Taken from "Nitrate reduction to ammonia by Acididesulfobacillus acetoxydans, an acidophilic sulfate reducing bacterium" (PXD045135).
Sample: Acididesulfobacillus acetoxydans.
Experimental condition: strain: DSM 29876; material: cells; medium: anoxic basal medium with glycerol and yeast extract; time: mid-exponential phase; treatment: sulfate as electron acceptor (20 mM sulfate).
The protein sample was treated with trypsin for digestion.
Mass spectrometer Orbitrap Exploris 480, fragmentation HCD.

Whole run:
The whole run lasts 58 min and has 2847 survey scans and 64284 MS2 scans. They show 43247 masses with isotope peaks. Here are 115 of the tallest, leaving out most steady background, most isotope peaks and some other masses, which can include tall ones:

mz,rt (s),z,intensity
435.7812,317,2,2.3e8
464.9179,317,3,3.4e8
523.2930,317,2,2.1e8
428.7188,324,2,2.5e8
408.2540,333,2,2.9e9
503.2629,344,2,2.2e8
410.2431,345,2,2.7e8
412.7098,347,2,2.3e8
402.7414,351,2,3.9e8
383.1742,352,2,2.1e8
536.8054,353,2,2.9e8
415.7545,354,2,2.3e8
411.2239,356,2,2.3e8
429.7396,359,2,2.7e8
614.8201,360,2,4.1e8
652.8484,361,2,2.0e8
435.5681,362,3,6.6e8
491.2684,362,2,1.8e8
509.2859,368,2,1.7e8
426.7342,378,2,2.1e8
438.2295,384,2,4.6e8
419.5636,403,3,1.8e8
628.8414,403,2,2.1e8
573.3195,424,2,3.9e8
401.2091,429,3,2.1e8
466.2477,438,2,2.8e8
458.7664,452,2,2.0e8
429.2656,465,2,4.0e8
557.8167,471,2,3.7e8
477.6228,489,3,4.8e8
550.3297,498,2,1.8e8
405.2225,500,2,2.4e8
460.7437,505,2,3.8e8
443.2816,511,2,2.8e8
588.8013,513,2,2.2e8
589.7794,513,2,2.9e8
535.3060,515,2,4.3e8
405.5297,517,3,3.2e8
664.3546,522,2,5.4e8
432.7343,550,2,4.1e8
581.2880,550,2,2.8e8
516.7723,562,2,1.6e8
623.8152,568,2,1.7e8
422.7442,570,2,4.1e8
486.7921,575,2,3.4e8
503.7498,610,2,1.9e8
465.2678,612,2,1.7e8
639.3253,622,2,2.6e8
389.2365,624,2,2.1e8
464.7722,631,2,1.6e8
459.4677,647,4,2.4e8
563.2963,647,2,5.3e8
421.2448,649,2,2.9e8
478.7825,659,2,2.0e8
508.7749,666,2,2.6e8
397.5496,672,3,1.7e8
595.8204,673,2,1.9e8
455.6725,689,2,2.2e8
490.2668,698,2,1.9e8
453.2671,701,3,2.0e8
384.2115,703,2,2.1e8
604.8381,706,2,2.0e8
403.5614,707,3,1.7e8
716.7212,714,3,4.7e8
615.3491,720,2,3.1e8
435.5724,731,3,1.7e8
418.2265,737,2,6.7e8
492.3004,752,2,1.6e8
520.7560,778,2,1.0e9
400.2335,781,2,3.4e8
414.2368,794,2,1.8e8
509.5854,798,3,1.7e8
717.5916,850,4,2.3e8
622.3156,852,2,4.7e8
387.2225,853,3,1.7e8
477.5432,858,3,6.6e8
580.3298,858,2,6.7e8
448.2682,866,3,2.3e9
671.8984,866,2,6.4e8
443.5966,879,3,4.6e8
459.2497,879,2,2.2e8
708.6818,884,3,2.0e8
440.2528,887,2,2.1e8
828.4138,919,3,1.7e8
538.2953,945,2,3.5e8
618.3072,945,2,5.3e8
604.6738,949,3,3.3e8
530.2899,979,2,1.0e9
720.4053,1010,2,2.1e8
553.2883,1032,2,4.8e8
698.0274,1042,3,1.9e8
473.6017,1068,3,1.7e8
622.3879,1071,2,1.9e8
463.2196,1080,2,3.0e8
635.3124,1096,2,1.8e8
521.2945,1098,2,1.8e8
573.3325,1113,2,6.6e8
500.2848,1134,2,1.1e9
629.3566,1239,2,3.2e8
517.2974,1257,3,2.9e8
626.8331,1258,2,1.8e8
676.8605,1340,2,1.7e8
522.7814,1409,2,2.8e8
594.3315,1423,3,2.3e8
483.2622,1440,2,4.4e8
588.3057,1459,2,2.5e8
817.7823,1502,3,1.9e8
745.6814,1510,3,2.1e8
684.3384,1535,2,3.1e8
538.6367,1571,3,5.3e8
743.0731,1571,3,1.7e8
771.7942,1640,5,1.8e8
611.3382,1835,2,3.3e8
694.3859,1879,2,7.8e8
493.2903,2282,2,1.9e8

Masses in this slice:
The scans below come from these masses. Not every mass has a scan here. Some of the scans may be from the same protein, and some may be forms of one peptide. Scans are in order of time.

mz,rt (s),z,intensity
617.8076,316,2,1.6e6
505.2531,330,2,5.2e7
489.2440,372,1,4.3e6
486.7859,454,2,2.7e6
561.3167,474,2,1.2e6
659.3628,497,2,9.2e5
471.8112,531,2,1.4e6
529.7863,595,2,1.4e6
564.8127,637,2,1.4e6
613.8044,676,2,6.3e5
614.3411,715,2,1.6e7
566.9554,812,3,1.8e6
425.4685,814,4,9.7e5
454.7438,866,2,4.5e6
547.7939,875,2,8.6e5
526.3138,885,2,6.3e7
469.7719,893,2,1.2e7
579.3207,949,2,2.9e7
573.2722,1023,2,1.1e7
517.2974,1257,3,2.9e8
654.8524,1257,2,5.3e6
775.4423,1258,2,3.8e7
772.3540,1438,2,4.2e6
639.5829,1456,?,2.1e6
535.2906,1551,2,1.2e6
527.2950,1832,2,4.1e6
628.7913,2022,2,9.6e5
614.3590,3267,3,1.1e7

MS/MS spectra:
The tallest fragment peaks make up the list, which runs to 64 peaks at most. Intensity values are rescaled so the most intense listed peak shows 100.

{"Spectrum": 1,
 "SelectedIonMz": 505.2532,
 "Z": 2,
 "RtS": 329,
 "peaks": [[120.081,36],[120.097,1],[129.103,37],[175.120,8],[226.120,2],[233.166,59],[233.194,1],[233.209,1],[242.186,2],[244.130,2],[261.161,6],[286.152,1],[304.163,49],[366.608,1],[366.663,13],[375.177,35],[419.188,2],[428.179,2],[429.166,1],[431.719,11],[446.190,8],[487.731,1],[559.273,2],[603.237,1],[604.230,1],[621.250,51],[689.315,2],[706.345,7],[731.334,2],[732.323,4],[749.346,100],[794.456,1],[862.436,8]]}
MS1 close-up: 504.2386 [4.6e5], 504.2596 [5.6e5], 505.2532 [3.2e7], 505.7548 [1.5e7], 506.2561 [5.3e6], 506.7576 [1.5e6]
Assigned peaks: y1 175.120 | y2 304.163 | y3 419.188 | y5 621.250 | y6 749.346 | y6^2 375.177 | y7 862.436 | y7^2 431.719 | b2 261.161 | b6 706.345 | y2-H2O 286.152 | y5-H2O 603.237 | y5-NH3 604.230 | y6-H2O 731.334 | y6-NH3 732.323 | y6-NH3^2 366.663 | b4-NH3^2 244.130 | b6-NH3 689.315 | a2 233.166 | int. IK 242.186 | int. KDSD 446.190 | immonium F 120.081
Ranking:
1. FIKDSDER, probability 99%
Protein: S1 domain profile (DEACI_0540, A0A8S0XAI8)

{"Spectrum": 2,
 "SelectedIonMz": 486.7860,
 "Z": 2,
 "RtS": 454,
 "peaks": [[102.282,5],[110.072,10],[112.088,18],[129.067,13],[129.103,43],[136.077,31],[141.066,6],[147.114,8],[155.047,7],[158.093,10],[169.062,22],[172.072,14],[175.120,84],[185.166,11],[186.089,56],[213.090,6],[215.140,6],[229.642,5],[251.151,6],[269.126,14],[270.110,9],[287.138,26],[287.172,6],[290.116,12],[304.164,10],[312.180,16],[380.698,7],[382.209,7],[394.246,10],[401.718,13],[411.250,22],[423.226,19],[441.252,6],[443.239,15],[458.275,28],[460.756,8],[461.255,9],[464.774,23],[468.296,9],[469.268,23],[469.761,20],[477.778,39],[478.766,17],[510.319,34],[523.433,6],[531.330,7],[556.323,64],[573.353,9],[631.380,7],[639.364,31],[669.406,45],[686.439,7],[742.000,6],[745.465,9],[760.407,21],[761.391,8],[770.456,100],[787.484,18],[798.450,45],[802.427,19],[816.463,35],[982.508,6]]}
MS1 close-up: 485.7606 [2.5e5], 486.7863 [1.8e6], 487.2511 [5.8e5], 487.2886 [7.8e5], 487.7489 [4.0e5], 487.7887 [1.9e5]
Assigned peaks: y1 175.120 | y2 304.164 | y4 573.353 | y5 686.439 | y6 787.484 | y6^2 394.246 | y7^2 458.275 | b2 186.089 | b3 287.138 | b6 669.406 | b7 798.450 | y3-NH3 443.239 | y4-NH3 556.323 | y6-NH3 770.456 | b2-NH3 169.062 | b3-H2O 269.126 | b3-NH3 270.110 | b4-H2O 382.209 | a2 158.093 | parent-H2O^2 477.778 | int. TI 215.140 | immonium R-NH3 112.088
Ranking:
1. GQTILRER, probability 99%
Protein: Large ribosomal subunit protein uL29 (rpmC, A0A8S0W6U4)
Probable co-eluting peptide: GNYEVVHR, charge 2, m/z 487.25; its peaks: b2 172.072 | y2 312.180 | y3 411.250 | y4 510.319 | y5 639.364 | y6 802.427

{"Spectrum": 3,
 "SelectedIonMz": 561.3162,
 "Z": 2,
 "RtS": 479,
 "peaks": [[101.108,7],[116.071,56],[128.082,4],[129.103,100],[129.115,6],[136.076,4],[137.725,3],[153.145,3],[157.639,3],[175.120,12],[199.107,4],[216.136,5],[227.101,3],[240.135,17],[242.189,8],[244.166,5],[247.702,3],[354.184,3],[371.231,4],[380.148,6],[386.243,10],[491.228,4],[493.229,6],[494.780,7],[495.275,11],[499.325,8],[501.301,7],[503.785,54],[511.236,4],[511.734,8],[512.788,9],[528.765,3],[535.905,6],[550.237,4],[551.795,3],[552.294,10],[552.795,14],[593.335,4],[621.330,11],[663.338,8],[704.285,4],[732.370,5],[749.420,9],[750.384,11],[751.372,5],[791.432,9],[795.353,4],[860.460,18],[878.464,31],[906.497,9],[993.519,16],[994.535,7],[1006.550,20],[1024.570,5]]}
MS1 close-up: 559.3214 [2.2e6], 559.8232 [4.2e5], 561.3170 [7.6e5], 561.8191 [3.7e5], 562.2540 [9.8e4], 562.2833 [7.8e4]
Assigned peaks: y1 116.071 | y2 244.166 | y4 501.301 | y7 906.497 | y8 993.519 | b2 216.136 | b5 621.330 | b6 749.420 | b7 878.464 | b8 1006.550 | b8^2 503.785 | b2-NH3 199.107 | b7-H2O 860.460 | b8-H2O^2 494.780 | b8-NH3^2 495.275 | a1 101.108 | a5 593.335 | parent-NH3^2 552.795 | int. LK 242.189 | int. ELK 371.231 | int. SYE 380.148 | int. KEK 386.243 | int. SYEL 493.229 | int. LKEK 499.325 | immonium Y 136.076
Ranking:
1. KSYELKEKP, probability 99%
Protein: Aminodeoxyfutalosine synthase (mqnE, A0A8S0WGB4)

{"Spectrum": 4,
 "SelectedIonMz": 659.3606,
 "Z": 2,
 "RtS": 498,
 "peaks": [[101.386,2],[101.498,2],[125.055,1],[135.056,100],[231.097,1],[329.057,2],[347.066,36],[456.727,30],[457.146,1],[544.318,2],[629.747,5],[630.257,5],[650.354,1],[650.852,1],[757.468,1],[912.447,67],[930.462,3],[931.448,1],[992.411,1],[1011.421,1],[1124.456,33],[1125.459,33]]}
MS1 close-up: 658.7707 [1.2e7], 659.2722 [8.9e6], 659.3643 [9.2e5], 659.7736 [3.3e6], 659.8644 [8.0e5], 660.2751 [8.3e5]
Assigned peaks: y6 757.468 | y9^2 544.318 | b2 231.097 | parent-H2O^2 650.354 | parent-NH3^2 650.852
Ranking:
1. TETTQKLNNIR, probability 60%
Protein: Uncharacterized protein (DEACI_2079, A0A8S0VWZ9), if the peptide is right

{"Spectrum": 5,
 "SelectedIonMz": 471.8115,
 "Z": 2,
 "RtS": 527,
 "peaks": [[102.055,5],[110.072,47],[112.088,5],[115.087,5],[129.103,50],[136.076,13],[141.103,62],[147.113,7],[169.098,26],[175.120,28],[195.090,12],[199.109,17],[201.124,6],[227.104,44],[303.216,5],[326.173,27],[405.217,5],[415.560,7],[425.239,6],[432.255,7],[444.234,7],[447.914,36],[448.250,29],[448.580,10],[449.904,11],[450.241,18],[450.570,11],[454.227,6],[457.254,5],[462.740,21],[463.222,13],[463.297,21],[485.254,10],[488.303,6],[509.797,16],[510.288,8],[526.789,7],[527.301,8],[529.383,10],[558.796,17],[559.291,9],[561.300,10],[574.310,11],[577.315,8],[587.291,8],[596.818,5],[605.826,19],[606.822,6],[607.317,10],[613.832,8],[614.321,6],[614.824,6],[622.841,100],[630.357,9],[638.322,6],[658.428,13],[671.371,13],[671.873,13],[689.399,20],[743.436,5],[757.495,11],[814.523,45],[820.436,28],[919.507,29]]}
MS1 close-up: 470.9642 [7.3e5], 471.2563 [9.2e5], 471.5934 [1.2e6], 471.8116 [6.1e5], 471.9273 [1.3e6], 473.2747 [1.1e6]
Assigned peaks: y1 175.120 | y2 303.216 | y4 529.383 | y5 658.428 | y6 757.495 | y7 814.523 | b2-NH3 169.098 | b4-NH3^2 199.109 | b5-NH3 510.288 | parent-NH3^2 463.297 | immonium E 102.055 | immonium R-NH3 112.088
Ranking:
1. KGVELLKR, probability 99%
Protein: Prenyltransferase/squalene oxidase (DEACI_0342, A0A8S0XZE8)

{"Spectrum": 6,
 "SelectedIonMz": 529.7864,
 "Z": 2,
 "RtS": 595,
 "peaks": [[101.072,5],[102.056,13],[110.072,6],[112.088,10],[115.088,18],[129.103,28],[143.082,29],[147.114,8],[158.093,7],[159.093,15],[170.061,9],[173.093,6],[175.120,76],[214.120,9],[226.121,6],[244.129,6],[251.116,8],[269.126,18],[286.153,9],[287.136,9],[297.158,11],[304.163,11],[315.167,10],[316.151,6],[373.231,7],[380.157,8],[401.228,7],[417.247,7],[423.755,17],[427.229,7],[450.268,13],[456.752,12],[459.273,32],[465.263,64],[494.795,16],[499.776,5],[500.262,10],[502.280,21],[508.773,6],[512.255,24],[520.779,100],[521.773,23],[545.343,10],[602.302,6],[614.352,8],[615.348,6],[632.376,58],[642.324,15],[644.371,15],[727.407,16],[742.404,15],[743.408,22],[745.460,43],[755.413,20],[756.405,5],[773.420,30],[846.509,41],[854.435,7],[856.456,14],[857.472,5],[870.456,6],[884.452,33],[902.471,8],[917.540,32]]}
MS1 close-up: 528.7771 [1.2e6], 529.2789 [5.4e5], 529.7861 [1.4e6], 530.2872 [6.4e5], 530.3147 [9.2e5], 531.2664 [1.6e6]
Assigned peaks: y1 175.120 | y2 304.163 | y3 417.247 | y5 644.371 | y6 773.420 | y7^2 465.263 | b2 286.153 | b5 642.324 | b6 755.413 | b7 884.452 | y1-NH3 158.093 | y2-NH3 287.136 | y7-NH3^2 456.752 | b2-NH3 269.126 | a1 102.056 | a7 856.456 | parent-H2O^2 520.779 | immonium R-NH3 112.088
Ranking:
1. ERELNIER, probability 99%
Protein: Large ribosomal subunit protein uL29 (rpmC, A0A8S0W6U4)
Probable co-eluting peptide: AAATLSEKIR, charge 2, m/z 530.31; its peaks: b2 143.082 | b3 214.120 | b4 315.167 | y4 545.343 | y5 632.376 | y6 745.460 | y7 846.509 | y8 917.540

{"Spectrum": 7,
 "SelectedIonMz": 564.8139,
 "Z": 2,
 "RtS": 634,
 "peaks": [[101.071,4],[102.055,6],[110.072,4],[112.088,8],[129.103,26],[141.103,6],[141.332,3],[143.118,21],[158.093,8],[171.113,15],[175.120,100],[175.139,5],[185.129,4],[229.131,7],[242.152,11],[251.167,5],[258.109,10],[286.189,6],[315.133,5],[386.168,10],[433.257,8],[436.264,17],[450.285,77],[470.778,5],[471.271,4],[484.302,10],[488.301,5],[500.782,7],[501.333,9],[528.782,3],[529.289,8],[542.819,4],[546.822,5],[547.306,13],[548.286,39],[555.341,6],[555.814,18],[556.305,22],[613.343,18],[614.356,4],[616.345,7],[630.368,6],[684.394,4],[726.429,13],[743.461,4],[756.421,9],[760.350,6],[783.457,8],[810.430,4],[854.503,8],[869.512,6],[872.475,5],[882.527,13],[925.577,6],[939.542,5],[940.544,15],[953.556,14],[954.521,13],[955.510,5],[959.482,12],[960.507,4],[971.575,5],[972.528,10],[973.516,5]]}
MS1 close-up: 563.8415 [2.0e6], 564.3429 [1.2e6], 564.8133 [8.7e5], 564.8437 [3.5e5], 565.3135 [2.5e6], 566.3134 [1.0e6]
Assigned peaks: y1 175.120 | y4 501.333 | y5 630.368 | y6 743.461 | y7^2 436.264 | y8^2 500.782 | y9^2 529.289 | b3 258.109 | b4 386.168 | y1-NH3 158.093 | y4-NH3 484.302 | y5-NH3 613.343 | y6-NH3 726.429 | a2 101.071 | parent-H2O^2 555.814 | parent-NH3^2 556.305 | int. GEQ 315.133 | immonium E 102.055 | immonium R-NH3 112.088
Ranking:
1. AGEQIEGLRR, probability 99%
Protein: ATP phosphoribosyltransferase (hisG, A0A8S0X069)

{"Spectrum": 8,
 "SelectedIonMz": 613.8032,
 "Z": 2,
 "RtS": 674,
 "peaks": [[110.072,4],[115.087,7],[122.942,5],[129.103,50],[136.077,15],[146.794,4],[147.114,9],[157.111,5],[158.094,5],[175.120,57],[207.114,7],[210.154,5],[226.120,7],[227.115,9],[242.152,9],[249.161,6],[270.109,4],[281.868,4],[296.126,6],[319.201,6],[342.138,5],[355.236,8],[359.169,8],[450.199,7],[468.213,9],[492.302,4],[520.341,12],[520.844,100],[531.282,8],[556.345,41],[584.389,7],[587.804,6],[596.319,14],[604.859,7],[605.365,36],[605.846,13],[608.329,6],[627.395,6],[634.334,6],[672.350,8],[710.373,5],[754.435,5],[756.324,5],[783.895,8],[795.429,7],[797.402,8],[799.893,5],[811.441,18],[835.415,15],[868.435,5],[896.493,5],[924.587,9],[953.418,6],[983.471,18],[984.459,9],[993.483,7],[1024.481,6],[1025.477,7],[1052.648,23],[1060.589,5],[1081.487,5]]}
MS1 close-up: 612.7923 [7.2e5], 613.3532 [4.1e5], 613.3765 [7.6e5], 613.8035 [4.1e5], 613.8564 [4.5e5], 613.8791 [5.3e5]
Assigned peaks: y1 175.120 | y5 634.334 | y6 797.402 | y7 868.435 | y8 983.471 | b3 359.169 | b8 953.418 | y1-H2O 157.111 | y1-NH3 158.094 | b2-NH3 227.115 | b3-NH3 342.138 | immonium Y 136.077
Ranking:
1. SRDAYQTMVR, probability 99%
Protein: Prenyltransferase/squalene oxidase (DEACI_0342, A0A8S0XZE8)

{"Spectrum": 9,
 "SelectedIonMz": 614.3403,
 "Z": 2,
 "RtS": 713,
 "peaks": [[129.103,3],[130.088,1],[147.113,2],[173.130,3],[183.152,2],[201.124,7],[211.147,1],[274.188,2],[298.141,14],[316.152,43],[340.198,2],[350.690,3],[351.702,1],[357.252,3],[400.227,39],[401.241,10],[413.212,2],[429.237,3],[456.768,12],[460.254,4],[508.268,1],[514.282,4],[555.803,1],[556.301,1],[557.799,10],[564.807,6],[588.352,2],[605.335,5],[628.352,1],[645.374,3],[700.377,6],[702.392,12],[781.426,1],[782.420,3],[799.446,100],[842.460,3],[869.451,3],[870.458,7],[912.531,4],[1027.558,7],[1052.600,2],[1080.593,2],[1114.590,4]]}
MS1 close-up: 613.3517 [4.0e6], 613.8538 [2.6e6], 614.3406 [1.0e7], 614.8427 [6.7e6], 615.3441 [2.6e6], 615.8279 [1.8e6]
Assigned peaks: y2 274.188 | y4 460.254 | y5 588.352 | y6 645.374 | y7 702.392 | y7^2 351.702 | y8 799.446 | y8^2 400.227 | y9 912.531 | y9^2 456.768 | y10 1027.558 | y10^2 514.282 | y11 1114.590 | y11^2 557.799 | b2 201.124 | b3 316.152 | b4 429.237 | b11^2 555.803 | y8-NH3 782.420 | b3-H2O 298.141 | a2 173.130 | a4 401.241 | parent-H2O^2 605.335 | int. LP-CO 183.152 | int. LP 211.147 | int. PGGK 340.198 | b11^2 M+1 556.301
Ranking:
1. LSDLPGGKGERV, probability 99%
Protein: ATP phosphoribosyltransferase (hisG, A0A8S0X069)

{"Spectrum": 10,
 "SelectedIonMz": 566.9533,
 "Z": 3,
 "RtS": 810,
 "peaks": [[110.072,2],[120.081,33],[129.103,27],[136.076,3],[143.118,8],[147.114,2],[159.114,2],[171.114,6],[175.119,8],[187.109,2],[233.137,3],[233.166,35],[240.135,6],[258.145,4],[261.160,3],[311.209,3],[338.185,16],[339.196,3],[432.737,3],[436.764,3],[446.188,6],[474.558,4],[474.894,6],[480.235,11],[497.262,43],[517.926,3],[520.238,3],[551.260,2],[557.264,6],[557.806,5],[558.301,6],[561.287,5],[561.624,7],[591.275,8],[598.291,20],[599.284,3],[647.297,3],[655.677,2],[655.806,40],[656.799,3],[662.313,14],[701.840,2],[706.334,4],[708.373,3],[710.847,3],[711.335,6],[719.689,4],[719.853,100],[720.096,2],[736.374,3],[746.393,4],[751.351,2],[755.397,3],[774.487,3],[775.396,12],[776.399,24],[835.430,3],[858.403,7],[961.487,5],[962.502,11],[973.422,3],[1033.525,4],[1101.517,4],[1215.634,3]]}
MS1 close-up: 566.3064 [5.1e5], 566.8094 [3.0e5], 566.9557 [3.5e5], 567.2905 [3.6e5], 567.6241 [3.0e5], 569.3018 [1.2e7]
Against scan 1, the neutral mass is about 689.35 Da heavier. The peaks in common include scan 1's b2, b6 and y1. Shifted by that mass, divided by the ion's charge: scan 1's y6^2 to 719.853 (y11^2 here), y7^2 to 776.399 (y12^2 here).
Assigned peaks: y1 175.119 | y2 338.185 | y5 708.373 | y6^2 432.737 | y7^2 497.262 | y9^2 598.291 | y10^2 655.806 | y11^2 719.853 | y11^3 480.235 | y12^2 776.399 | b2 261.160 | b6 706.334 | y10-NH3^2 647.297 | y11-H2O^2 710.847 | y11-NH3^2 711.335 | a2 233.166 | parent-NH3^3 561.287 | int. KDSD 446.188 | immonium F 120.081 | immonium Y 136.076 | parent-NH3^3 M+1 561.624
Ranking:
1. FIKDSDERQLEYR, probability 99%
Protein: S1 domain profile (DEACI_0540, A0A8S0XAI8)
Probable co-eluting peptide: VASVIAASEER, charge 2, m/z 566.31; its peaks: b2 171.114 | b3 258.145 | y4 520.238 | y5 591.275 | y6 662.313 | y7 775.396

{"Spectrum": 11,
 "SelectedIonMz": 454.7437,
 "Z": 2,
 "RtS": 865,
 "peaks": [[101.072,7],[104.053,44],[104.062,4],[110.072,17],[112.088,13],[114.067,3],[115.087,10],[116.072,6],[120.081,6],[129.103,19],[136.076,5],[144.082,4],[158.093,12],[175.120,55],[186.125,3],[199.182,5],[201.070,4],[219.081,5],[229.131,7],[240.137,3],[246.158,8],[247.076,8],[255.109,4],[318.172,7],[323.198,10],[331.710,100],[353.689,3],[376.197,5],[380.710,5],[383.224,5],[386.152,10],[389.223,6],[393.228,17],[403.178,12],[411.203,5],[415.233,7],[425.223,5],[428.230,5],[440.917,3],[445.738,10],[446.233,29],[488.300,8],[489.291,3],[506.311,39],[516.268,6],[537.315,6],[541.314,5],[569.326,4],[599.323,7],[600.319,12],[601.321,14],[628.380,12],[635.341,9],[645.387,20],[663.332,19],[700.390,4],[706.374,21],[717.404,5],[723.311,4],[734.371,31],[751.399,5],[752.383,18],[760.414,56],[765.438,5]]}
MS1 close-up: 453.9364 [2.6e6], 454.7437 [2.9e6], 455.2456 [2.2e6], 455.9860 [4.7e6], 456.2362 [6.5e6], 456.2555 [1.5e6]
Assigned peaks: y1 175.120 | y2 246.158 | y3 393.228 | y4 506.311 | y5^2 331.710 | y6^2 389.223 | b2 247.076 | b3 403.178 | b4 516.268 | b5 663.332 | b6 734.371 | y1-NH3 158.093 | y2-NH3 229.131 | y3-NH3 376.197 | y4-H2O 488.300 | y5-NH3 645.387 | y5-NH3^2 323.198 | y6-NH3 760.414 | y6-NH3^2 380.710 | b3-NH3 386.152 | a2 219.081 | a5 635.341 | a6 706.374 | parent-H2O^2 445.738 | parent-NH3^2 446.233 | immonium M 104.053 | immonium R-NH3 112.088 | immonium F 120.081
Ranking:
1. MDRLFAR, probability 99%
Protein: Aminodeoxyfutalosine synthase (mqnE, A0A8S0WGB4)

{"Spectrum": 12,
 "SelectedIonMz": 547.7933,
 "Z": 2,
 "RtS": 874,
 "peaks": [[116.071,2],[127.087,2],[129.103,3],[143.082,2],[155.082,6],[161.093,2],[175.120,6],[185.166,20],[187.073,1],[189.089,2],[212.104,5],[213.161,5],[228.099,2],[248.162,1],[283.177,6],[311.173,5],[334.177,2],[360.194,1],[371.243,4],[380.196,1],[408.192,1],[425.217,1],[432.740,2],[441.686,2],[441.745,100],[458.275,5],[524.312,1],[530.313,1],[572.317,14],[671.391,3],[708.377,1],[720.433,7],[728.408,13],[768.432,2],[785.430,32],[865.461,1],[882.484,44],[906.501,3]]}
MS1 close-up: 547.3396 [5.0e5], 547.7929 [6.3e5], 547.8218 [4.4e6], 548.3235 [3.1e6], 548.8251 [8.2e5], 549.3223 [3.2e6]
Assigned peaks: y2 248.162 | y4 524.312 | y6 720.433 | y8 906.501 | b2 189.089 | y1-H2O 129.103 | b3-H2O 228.099 | a2 161.093
Ranking:
1. STGEPVYLTK, probability 90%
Protein: Antitoxin (DEACI_2610, A0A8S0WGM8)
Probable co-eluting peptide: VIPGGVNSPVR, charge 2, m/z 547.82; its peaks: y1 175.120 | b2 213.161 | y3 371.243 | y4 458.275 | y5 572.317 | y6 671.391 | y7 728.408 | y8 785.430 | y9 882.484

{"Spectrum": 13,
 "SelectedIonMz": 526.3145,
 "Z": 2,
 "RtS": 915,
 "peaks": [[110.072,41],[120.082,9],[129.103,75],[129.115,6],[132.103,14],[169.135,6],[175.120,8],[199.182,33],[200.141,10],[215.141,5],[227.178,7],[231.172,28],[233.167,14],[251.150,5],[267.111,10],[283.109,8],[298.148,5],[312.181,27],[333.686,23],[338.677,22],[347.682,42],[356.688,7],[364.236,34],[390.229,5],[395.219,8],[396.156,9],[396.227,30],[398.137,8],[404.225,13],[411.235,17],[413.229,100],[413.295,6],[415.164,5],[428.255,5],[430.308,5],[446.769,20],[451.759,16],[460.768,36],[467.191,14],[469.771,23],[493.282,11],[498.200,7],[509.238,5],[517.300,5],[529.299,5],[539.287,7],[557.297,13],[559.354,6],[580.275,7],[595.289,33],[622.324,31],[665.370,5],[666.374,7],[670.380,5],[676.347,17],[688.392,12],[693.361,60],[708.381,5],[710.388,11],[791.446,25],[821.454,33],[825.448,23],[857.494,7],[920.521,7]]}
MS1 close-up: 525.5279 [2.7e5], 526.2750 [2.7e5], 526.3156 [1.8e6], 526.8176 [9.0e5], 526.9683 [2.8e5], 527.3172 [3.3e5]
Assigned peaks: y1 132.103 | y2 231.172 | y4 430.308 | y5 559.354 | y6 688.392 | y7 825.448 | y7^2 413.229 | y8^2 469.771 | b2 227.178 | b3 364.236 | b4 493.282 | b5 622.324 | b6 693.361 | b7 821.454 | b7^2 411.235 | b8 920.521 | b8^2 460.768 | y6-H2O 670.380 | y7-H2O^2 404.225 | b8-H2O^2 451.759 | a2 199.182 | a6 665.370 | parent-H2O^2 517.300 | int. AK 200.141 | int. LH 251.150 | int. HE 267.111 | int. HEE 396.156 | int. EAKV 428.255 | int. HEEA 467.191 | int. LHEE 509.238 | immonium H 110.072
Ranking:
1. LLHEEAKVL, probability 99%
Protein: Electron transfer flavoprotein subunit beta (DEACI_0459, A0A8S0X370)

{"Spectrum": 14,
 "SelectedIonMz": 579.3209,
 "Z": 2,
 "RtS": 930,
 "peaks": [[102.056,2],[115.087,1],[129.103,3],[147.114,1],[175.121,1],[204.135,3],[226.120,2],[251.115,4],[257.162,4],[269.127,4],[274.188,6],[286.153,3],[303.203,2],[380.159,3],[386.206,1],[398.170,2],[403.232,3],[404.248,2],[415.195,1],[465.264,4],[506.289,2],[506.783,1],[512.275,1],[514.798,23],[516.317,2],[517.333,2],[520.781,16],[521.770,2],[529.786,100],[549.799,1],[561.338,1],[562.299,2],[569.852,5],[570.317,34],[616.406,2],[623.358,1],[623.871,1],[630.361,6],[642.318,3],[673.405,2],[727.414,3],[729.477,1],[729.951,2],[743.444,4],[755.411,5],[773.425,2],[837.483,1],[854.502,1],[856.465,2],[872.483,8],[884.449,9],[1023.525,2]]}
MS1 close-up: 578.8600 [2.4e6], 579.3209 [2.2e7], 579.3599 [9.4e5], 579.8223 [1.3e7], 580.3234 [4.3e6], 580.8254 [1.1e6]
Against scan 6, the neutral mass is about 99.07 Da heavier. Recurring here: scan 6's b2, b5, b6 and b7. Shifted by that mass: scan 6's y1 to 274.188 (y2 here), y2 to 403.232 (y3 here), y3 to 516.317 (y4 here), y5 to 743.444 (y6 here), y6 to 872.483 (y7 here).
Assigned peaks: y2 274.188 | y3 403.232 | y4 516.317 | y5 630.361 | y6 743.444 | y7 872.483 | y8^2 514.798 | b2 286.153 | b3 415.195 | b5 642.318 | b6 755.411 | b7 884.449 | b8^2 520.781 | y2-NH3 257.162 | y3-NH3 386.206 | y8-NH3^2 506.289 | b2-NH3 269.127 | b3-NH3 398.170 | b8-NH3 1023.525 | a1 102.056 | a6 727.414 | parent-H2O^2 570.317
Ranking:
1. ERELNIERV, probability 99%
Protein: Large ribosomal subunit protein uL29 (rpmC, A0A8S0W6U4)

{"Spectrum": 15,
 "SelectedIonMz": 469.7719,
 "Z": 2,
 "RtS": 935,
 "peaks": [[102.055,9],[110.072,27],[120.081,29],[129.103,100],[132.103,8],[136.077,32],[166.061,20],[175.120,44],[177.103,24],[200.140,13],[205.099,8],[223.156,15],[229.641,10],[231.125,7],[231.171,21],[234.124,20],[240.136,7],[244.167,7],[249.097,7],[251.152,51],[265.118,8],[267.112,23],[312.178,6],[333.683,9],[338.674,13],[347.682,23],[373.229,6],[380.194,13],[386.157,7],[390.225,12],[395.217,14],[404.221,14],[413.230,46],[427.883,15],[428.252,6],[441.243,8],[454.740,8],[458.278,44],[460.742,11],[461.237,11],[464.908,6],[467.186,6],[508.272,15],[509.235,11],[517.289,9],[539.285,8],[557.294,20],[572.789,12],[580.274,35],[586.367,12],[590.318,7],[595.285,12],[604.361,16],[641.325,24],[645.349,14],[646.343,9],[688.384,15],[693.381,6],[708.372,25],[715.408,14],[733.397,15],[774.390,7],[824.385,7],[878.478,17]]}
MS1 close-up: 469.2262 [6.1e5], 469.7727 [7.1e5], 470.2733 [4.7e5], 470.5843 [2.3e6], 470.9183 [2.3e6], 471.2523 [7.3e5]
Compared with scan 13, the neutral mass is about 113.09 Da lighter. Recurring here: that scan's y1, y2, y6 and y7^2. Moved by the same mass: that scan's b3 to 251.152 (b2 here), b4 to 380.194 (b3 here), b5 to 509.235 (b4 here), b6 to 580.274 (b5 here), b7 to 708.372 (b6 here).
Assigned peaks: y1 132.103 | y2 231.171 | y6 688.384 | y7^2 413.230 | b2 251.152 | b3 380.194 | b4 509.235 | b5 580.274 | b6 708.372 | b7^2 404.221 | b7-H2O^2 395.217 | a2 223.156 | int. EAKV 428.252 | immonium E 102.055 | immonium H 110.072
Ranking:
1. LHEEAKVL, probability 99%
Protein: Electron transfer flavoprotein subunit beta (DEACI_0459, A0A8S0X370)

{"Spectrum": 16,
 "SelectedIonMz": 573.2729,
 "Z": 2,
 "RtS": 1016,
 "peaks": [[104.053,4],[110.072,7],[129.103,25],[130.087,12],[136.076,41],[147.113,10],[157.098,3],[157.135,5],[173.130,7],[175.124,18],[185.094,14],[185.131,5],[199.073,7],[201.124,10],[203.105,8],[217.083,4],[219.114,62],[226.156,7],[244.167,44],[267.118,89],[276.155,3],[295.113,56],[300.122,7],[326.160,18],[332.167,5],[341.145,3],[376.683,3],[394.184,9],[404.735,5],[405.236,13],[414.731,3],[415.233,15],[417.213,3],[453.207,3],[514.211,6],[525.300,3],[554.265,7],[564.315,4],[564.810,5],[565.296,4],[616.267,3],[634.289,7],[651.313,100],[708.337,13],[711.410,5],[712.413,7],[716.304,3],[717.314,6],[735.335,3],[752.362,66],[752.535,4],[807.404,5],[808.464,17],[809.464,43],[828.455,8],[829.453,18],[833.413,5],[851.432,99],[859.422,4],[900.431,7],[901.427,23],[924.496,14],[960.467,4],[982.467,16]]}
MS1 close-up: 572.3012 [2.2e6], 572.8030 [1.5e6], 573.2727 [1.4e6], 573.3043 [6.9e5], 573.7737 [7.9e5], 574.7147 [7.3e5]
Assigned peaks: y3 453.207 | y4 554.265 | y5 651.313 | y5^2 326.160 | y6 752.362 | y6^2 376.683 | y7 851.432 | y8 982.467 | b2 295.113 | b3 394.184 | y5-NH3 634.289 | y6-NH3 735.335 | y7-H2O 833.413 | y7-H2O^2 417.213 | a2 267.118 | int. VT-CO 173.130 | int. VT 201.124 | int. MVT 332.167 | immonium M 104.053 | immonium Y 136.076
Ranking:
1. YMVTPTYDR, probability 99%
Protein: 4Fe-4S ferredoxin iron-sulfur binding domain protein (DEACI_2638, A0A8S0XXX1)

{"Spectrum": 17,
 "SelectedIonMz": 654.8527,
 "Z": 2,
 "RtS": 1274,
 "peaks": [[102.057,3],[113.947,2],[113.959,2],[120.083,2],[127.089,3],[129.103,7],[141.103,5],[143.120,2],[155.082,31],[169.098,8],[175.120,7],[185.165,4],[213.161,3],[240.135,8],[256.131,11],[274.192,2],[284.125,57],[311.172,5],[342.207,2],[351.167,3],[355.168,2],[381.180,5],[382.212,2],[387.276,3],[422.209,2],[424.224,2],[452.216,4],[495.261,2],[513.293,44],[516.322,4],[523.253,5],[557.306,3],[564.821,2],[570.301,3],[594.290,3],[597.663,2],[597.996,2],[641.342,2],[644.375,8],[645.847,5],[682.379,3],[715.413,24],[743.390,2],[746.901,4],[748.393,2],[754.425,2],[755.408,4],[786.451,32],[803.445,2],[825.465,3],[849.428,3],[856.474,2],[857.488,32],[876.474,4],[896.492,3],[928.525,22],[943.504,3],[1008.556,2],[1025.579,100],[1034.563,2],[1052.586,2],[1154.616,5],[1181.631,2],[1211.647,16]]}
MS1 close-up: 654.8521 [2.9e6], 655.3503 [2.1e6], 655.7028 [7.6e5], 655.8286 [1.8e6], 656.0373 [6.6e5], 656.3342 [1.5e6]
Assigned peaks: y1 175.120 | y2 274.192 | y3 387.276 | y4 516.322 | y5 644.375 | y6 715.413 | y7 786.451 | y8 857.488 | y9 928.525 | y10 1025.579 | y10^2 513.293 | y11 1154.616 | y12 1211.647 | b2 155.082 | b3 284.125 | b4 381.180 | b5 452.216 | b6 523.253 | b7 594.290 | y10-NH3 1008.556 | a3 256.131 | a5 424.224 | a6 495.261 | parent-H2O^2 645.847 | int. PA-CO 141.103 | int. PA 169.098 | int. LV-CO 185.165 | int. LV 213.161 | int. PAA 240.135 | int. PAAA 311.172 | int. ELV 342.207 | int. PAAAA 382.212 | immonium E 102.057
Ranking:
1. PGEPAAAAQELVR, probability 99%
Protein: Electron transfer flavoprotein subunit beta (DEACI_0459, A0A8S0X370)

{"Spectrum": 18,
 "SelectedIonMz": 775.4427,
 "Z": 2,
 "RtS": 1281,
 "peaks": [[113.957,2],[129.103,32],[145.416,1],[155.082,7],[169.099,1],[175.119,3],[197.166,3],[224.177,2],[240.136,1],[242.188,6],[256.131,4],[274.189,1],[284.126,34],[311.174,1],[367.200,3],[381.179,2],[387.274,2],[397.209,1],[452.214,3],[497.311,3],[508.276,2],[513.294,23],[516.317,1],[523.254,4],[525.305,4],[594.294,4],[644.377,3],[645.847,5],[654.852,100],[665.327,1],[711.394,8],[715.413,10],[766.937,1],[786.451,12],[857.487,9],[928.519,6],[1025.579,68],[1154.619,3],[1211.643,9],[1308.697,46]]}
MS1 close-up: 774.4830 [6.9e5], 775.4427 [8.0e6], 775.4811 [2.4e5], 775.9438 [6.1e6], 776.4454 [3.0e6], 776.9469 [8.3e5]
Against scan 17, this peptide measures about 241.18 Da heavier. The two peak together, so the shorter may have broken off the longer in the ion source. Shared peaks include that scan's y6, y7, y8, y9, y10, y10^2, y11 and y12. Shifted by that mass: scan 17's b3 to 525.305 (b5 here).
Assigned peaks: y1 175.119 | y2 274.189 | y3 387.274 | y4 516.317 | y5 644.377 | y6 715.413 | y7 786.451 | y8 857.487 | y9 928.519 | y10 1025.579 | y10^2 513.294 | y11 1154.619 | y12 1211.643 | y13 1308.697 | y13^2 654.852 | y14^2 711.394 | b2 242.188 | b5 525.305 | y13-H2O^2 645.847 | b2-H2O 224.177 | b5-NH3 508.276 | a5 497.311 | int. PG 155.082 | int. PA 169.099 | int. PAA 240.136 | int. PGE 284.126 | int. PAAA 311.174 | int. PGEP 381.179 | int. IPGE 397.209 | int. PGEPA 452.214 | int. PGEPAA 523.254
Ranking:
1. KIPGEPAAAAQELVR, probability 99%
Protein: Electron transfer flavoprotein subunit beta (DEACI_0459, A0A8S0X370)

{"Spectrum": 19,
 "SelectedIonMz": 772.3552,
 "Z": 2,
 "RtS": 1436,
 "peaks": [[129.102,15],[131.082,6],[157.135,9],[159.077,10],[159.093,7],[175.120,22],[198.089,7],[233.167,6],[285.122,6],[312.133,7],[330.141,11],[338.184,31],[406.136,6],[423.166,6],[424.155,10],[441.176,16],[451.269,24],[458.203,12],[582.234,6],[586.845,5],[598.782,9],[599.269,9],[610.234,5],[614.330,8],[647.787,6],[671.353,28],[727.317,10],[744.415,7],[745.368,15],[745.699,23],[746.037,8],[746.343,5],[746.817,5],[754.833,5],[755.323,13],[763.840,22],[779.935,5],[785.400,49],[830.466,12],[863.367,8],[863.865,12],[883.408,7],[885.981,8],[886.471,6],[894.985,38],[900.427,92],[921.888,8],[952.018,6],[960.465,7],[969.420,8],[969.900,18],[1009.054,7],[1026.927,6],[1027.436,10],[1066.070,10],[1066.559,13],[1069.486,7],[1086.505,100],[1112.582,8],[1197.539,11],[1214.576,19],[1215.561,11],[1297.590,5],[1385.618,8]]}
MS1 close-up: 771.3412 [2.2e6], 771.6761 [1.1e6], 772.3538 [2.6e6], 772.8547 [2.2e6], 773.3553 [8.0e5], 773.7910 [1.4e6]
Assigned peaks: y1 175.120 | y2 338.184 | y3 451.269 | y4 614.330 | y5 671.353 | y6 785.400 | y7 900.427 | y8 1086.505 | y9 1214.576 | y11 1385.618 | b2 159.077 | b4 330.141 | b5 458.203 | y7-NH3 883.408 | y8-NH3 1069.486 | y9-NH3 1197.539 | y9-H2O^2 598.782 | y9-NH3^2 599.269 | b3-H2O 198.089 | b4-H2O 312.133 | b5-NH3 441.176 | a2 131.082 | parent-NH3^2 763.840 | immonium W 159.093
Ranking:
1. GTGNQWDNGYIYR, probability 99%
Protein: 4Fe-4S ferredoxin iron-sulfur binding domain protein (DEACI_2638, A0A8S0XXX1)

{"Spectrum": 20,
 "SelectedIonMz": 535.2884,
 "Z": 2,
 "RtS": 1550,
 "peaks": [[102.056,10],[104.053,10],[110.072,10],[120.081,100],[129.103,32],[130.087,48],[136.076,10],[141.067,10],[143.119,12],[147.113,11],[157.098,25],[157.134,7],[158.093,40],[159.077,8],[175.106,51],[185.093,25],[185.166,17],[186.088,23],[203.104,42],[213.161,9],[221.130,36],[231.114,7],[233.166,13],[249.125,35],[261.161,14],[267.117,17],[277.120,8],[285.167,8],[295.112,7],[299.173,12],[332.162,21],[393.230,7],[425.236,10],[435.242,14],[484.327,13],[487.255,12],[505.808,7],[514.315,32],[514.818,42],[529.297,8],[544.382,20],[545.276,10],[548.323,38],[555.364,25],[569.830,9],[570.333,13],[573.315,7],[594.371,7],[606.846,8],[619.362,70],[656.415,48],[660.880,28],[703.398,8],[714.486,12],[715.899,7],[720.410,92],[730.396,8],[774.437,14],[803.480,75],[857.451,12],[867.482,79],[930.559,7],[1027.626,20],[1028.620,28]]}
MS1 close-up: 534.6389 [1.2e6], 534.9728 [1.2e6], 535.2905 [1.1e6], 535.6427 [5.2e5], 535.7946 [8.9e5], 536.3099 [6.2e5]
Assigned peaks: y3 435.242 | y4 548.323 | y5 619.362 | y6 720.410 | y7 867.482 | b2 203.104 | y1-NH3 158.093 | y4-CH4SO 484.327 | y5-CH4SO 555.364 | y6-CH4SO 656.415 | y7-CH4SO 803.480 | y7-H2O^2 425.236 | b2-H2O 185.093 | b3-H2O 332.162 | a2 175.106 | int. TF-CO 221.130 | int. TF-H2O 231.114 | int. TF 249.125 | immonium M 104.053 | immonium F 120.081
Ranking:
1. TTFTALM(ox)LR, probability 90%
Protein: CobQ/CobB/MinD/ParA nucleotide binding domain protein (DEACI_0223, A0A8S0X144)
Probable co-eluting peptide: NALFEPSEAVGIVKK, charge 3, m/z 534.64; its peaks: y1 147.113 | b2 186.088 | b3 299.173 | y5 544.382 | y7 714.486 | y10 1027.626

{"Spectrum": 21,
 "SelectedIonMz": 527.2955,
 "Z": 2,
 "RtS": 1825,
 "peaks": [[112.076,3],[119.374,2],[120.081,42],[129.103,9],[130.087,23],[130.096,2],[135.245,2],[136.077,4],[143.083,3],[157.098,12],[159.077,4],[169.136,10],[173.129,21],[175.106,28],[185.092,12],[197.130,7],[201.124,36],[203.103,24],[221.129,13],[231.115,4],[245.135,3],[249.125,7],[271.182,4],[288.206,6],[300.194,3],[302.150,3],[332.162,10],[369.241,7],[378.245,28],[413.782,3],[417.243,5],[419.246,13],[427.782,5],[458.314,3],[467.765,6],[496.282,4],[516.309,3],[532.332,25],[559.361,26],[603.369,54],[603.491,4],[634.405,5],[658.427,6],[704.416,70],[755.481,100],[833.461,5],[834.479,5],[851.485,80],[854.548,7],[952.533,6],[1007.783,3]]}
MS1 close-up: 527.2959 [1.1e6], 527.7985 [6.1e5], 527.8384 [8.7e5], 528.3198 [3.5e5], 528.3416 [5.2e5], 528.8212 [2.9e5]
Compared with scan 20, this peptide measures about 15.99 Da lighter. The peaks in common include that scan's b2. Moved by the same mass: scan 20's y3 to 419.246, y4 to 532.332, y5 to 603.369, y6 to 704.416, y7 to 851.485.
Assigned peaks: y2 288.206 | y3 419.246 | y4 532.332 | y5 603.369 | y6 704.416 | y7 851.485 | y8 952.533 | b2 203.103 | y7-H2O^2 417.243 | y8-H2O^2 467.765 | b2-H2O 185.092 | b3-H2O 332.162 | a2 175.106 | int. TF-CO 221.129 | int. TF-H2O 231.115 | int. LM 245.135 | int. TF 249.125 | immonium F 120.081
Ranking:
1. TTFTALMLR, probability 99%
Protein: CobQ/CobB/MinD/ParA nucleotide binding domain protein (DEACI_0223, A0A8S0X144)
Probable co-eluting peptide: SLVPVTGLLR, charge 2, m/z 527.84; its peaks: b2 201.124 | b3 300.194 | y4 458.314 | y5 559.361 | y6 658.427 | y7 755.481 | y8 854.548

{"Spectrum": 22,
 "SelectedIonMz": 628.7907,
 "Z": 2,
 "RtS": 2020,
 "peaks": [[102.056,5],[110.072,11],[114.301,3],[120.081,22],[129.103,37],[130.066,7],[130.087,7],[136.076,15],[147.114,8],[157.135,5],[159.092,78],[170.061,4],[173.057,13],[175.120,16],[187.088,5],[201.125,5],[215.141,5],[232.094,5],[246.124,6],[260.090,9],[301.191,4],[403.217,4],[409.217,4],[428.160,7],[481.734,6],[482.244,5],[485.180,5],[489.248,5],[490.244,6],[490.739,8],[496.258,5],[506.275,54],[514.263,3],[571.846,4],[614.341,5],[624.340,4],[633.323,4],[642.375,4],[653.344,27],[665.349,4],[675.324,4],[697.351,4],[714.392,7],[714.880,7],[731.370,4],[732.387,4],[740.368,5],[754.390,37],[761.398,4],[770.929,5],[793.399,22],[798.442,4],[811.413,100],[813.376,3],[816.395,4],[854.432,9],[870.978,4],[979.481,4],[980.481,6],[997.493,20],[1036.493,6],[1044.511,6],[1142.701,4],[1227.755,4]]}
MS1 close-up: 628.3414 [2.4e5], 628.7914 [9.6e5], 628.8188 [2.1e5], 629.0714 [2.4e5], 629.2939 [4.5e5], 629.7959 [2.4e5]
Assigned peaks: y1 175.120 | y3 409.217 | y4 506.275 | y5 653.344 | y6 754.390 | y7 811.413 | y8 997.493 | b2 173.057 | b3 260.090 | y4-NH3 489.248 | y7-H2O 793.399 | y8-H2O 979.481 | y8-H2O^2 490.244 | y8-NH3^2 490.739 | b4-H2O 428.160 | b5-H2O 485.180 | a3 232.094 | immonium F 120.081 | immonium W 159.092
Ranking:
1. DGSWGTFPSFR, probability 99%
Protein: Prenyltransferase/squalene oxidase (DEACI_0342, A0A8S0XZE8)

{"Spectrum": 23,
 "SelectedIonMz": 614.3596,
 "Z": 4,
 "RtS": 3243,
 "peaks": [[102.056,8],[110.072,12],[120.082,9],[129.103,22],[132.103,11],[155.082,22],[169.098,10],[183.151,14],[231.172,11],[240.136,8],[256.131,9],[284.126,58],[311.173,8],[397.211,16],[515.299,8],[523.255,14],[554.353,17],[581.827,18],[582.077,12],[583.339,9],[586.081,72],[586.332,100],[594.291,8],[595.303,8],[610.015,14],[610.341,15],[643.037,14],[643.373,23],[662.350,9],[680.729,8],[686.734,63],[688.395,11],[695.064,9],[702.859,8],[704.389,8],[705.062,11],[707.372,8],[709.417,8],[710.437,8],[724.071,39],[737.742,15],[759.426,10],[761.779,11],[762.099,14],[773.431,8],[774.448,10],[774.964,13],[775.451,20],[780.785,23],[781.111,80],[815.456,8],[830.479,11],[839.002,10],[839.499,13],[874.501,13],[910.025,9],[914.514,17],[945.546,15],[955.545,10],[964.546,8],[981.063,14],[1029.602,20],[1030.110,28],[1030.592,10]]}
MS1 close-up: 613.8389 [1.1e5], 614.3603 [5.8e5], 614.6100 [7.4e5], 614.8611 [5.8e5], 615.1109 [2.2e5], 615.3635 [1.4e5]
Against scan 13, the neutral mass is about 1402.79 Da heavier. The peaks in common include that scan's y1, y2 and y6.
Assigned peaks: y1 132.103 | y2 231.172 | y6 688.395 | y12^2 710.437 | y13^2 774.964 | y14^2 839.002 | y15^2 874.501 | y15^3 583.339 | y16^2 910.025 | y17^2 945.546 | y18^2 981.063 | y19^2 1029.602 | y19^3 686.734 | y22^3 781.111 | y22^4 586.081 | b4 397.211 | b8 707.372 | b16^2 815.456 | y14-NH3^2 830.479 | a2 183.151 | int. PAA 240.136 | int. PGE 284.126 | int. PAAA 311.173 | int. PGEPAA 523.255 | immonium E 102.056 | immonium H 110.072 | y22^4 M+1 586.332 | y14^2 M+1 839.499 | y19^2 M+1 1030.110
Ranking:
1. IPGEPAAAAQELVRLLHEEAKVL, probability 90%
Protein: Electron transfer flavoprotein subunit beta (DEACI_0459, A0A8S0X370)

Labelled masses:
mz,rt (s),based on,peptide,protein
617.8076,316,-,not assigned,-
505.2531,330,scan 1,FIKDSDER,S1 domain profile (A0A8S0XAI8)
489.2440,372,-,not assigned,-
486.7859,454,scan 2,GQTILRER,rpmC
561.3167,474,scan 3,KSYELKEKP,mqnE
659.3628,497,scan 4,TETTQKLNNIR (uncertain),"Uncharacterized protein (A0A8S0VWZ9), if the peptide is right"
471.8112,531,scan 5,KGVELLKR,Prenyltransferase/squalene oxidase (A0A8S0XZE8)
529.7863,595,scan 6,ERELNIER,rpmC
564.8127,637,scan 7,AGEQIEGLRR,hisG
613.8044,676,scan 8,SRDAYQTMVR,Prenyltransferase/squalene oxidase (A0A8S0XZE8)
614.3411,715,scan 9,LSDLPGGKGERV,hisG
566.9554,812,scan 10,FIKDSDERQLEYR,S1 domain profile (A0A8S0XAI8)
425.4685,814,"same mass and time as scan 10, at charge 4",FIKDSDERQLEYR,S1 domain profile (A0A8S0XAI8)
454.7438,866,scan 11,MDRLFAR,mqnE
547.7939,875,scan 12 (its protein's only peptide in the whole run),STGEPVYLTK,Antitoxin (A0A8S0WGM8) (rests on one peptide)
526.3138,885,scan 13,LLHEEAKVL,Electron transfer flavoprotein subunit beta (A0A8S0X370)
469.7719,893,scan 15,LHEEAKVL,Electron transfer flavoprotein subunit beta (A0A8S0X370)
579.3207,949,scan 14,ERELNIERV,rpmC
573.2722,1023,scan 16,YMVTPTYDR,4Fe-4S ferredoxin iron-sulfur binding domain protein (A0A8S0XXX1)
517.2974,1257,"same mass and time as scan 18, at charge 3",KIPGEPAAAAQELVR,Electron transfer flavoprotein subunit beta (A0A8S0X370)
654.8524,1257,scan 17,PGEPAAAAQELVR,Electron transfer flavoprotein subunit beta (A0A8S0X370)
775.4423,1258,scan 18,KIPGEPAAAAQELVR,Electron transfer flavoprotein subunit beta (A0A8S0X370)
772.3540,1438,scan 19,GTGNQWDNGYIYR,4Fe-4S ferredoxin iron-sulfur binding domain protein (A0A8S0XXX1)
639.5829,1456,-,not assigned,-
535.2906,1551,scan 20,TTFTALM(ox)LR,CobQ/CobB/MinD/ParA nucleotide binding domain protein (A0A8S0X144)
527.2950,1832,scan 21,TTFTALMLR,CobQ/CobB/MinD/ParA nucleotide binding domain protein (A0A8S0X144)
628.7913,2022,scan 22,DGSWGTFPSFR,Prenyltransferase/squalene oxidase (A0A8S0XZE8)
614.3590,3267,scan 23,IPGEPAAAAQELVRLLHEEAKVL,Electron transfer flavoprotein subunit beta (A0A8S0X370)

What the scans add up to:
- Scans 1 and 10: 2 peptides of S1 domain profile (DEACI_0540, A0A8S0XAI8). These scans cover residues 100-112 of its 127 residues.
- Scans 2, 6 and 14: 3 peptides of Large ribosomal subunit protein uL29 (rpmC, A0A8S0W6U4). These scans cover residues 53-67 of its 67 residues.
- Scans 3 and 11: 2 peptides of Aminodeoxyfutalosine synthase (mqnE, A0A8S0WGB4). These scans cover residues 1-7 and 365-373 of its 373 residues.
- Scans 5, 8 and 22: 3 peptides of Prenyltransferase/squalene oxidase (DEACI_0342, A0A8S0XZE8). These scans cover residues 309-316, 321-331 and 363-372 of its 522 residues.
- Scans 7 and 9: 2 peptides of ATP phosphoribosyltransferase (hisG, A0A8S0X069). These scans cover residues 3-12 and 242-253 of its 253 residues.
- Scans 13, 15, 17, 18 and 23: 5 peptides of Electron transfer flavoprotein subunit beta (DEACI_0459, A0A8S0X370). These scans cover residues 234-257 of its 257 residues.
- Scans 16 and 19: 2 peptides of 4Fe-4S ferredoxin iron-sulfur binding domain protein (DEACI_2638, A0A8S0XXX1). These scans cover residues 83-91 and 337-349 of its 392 residues.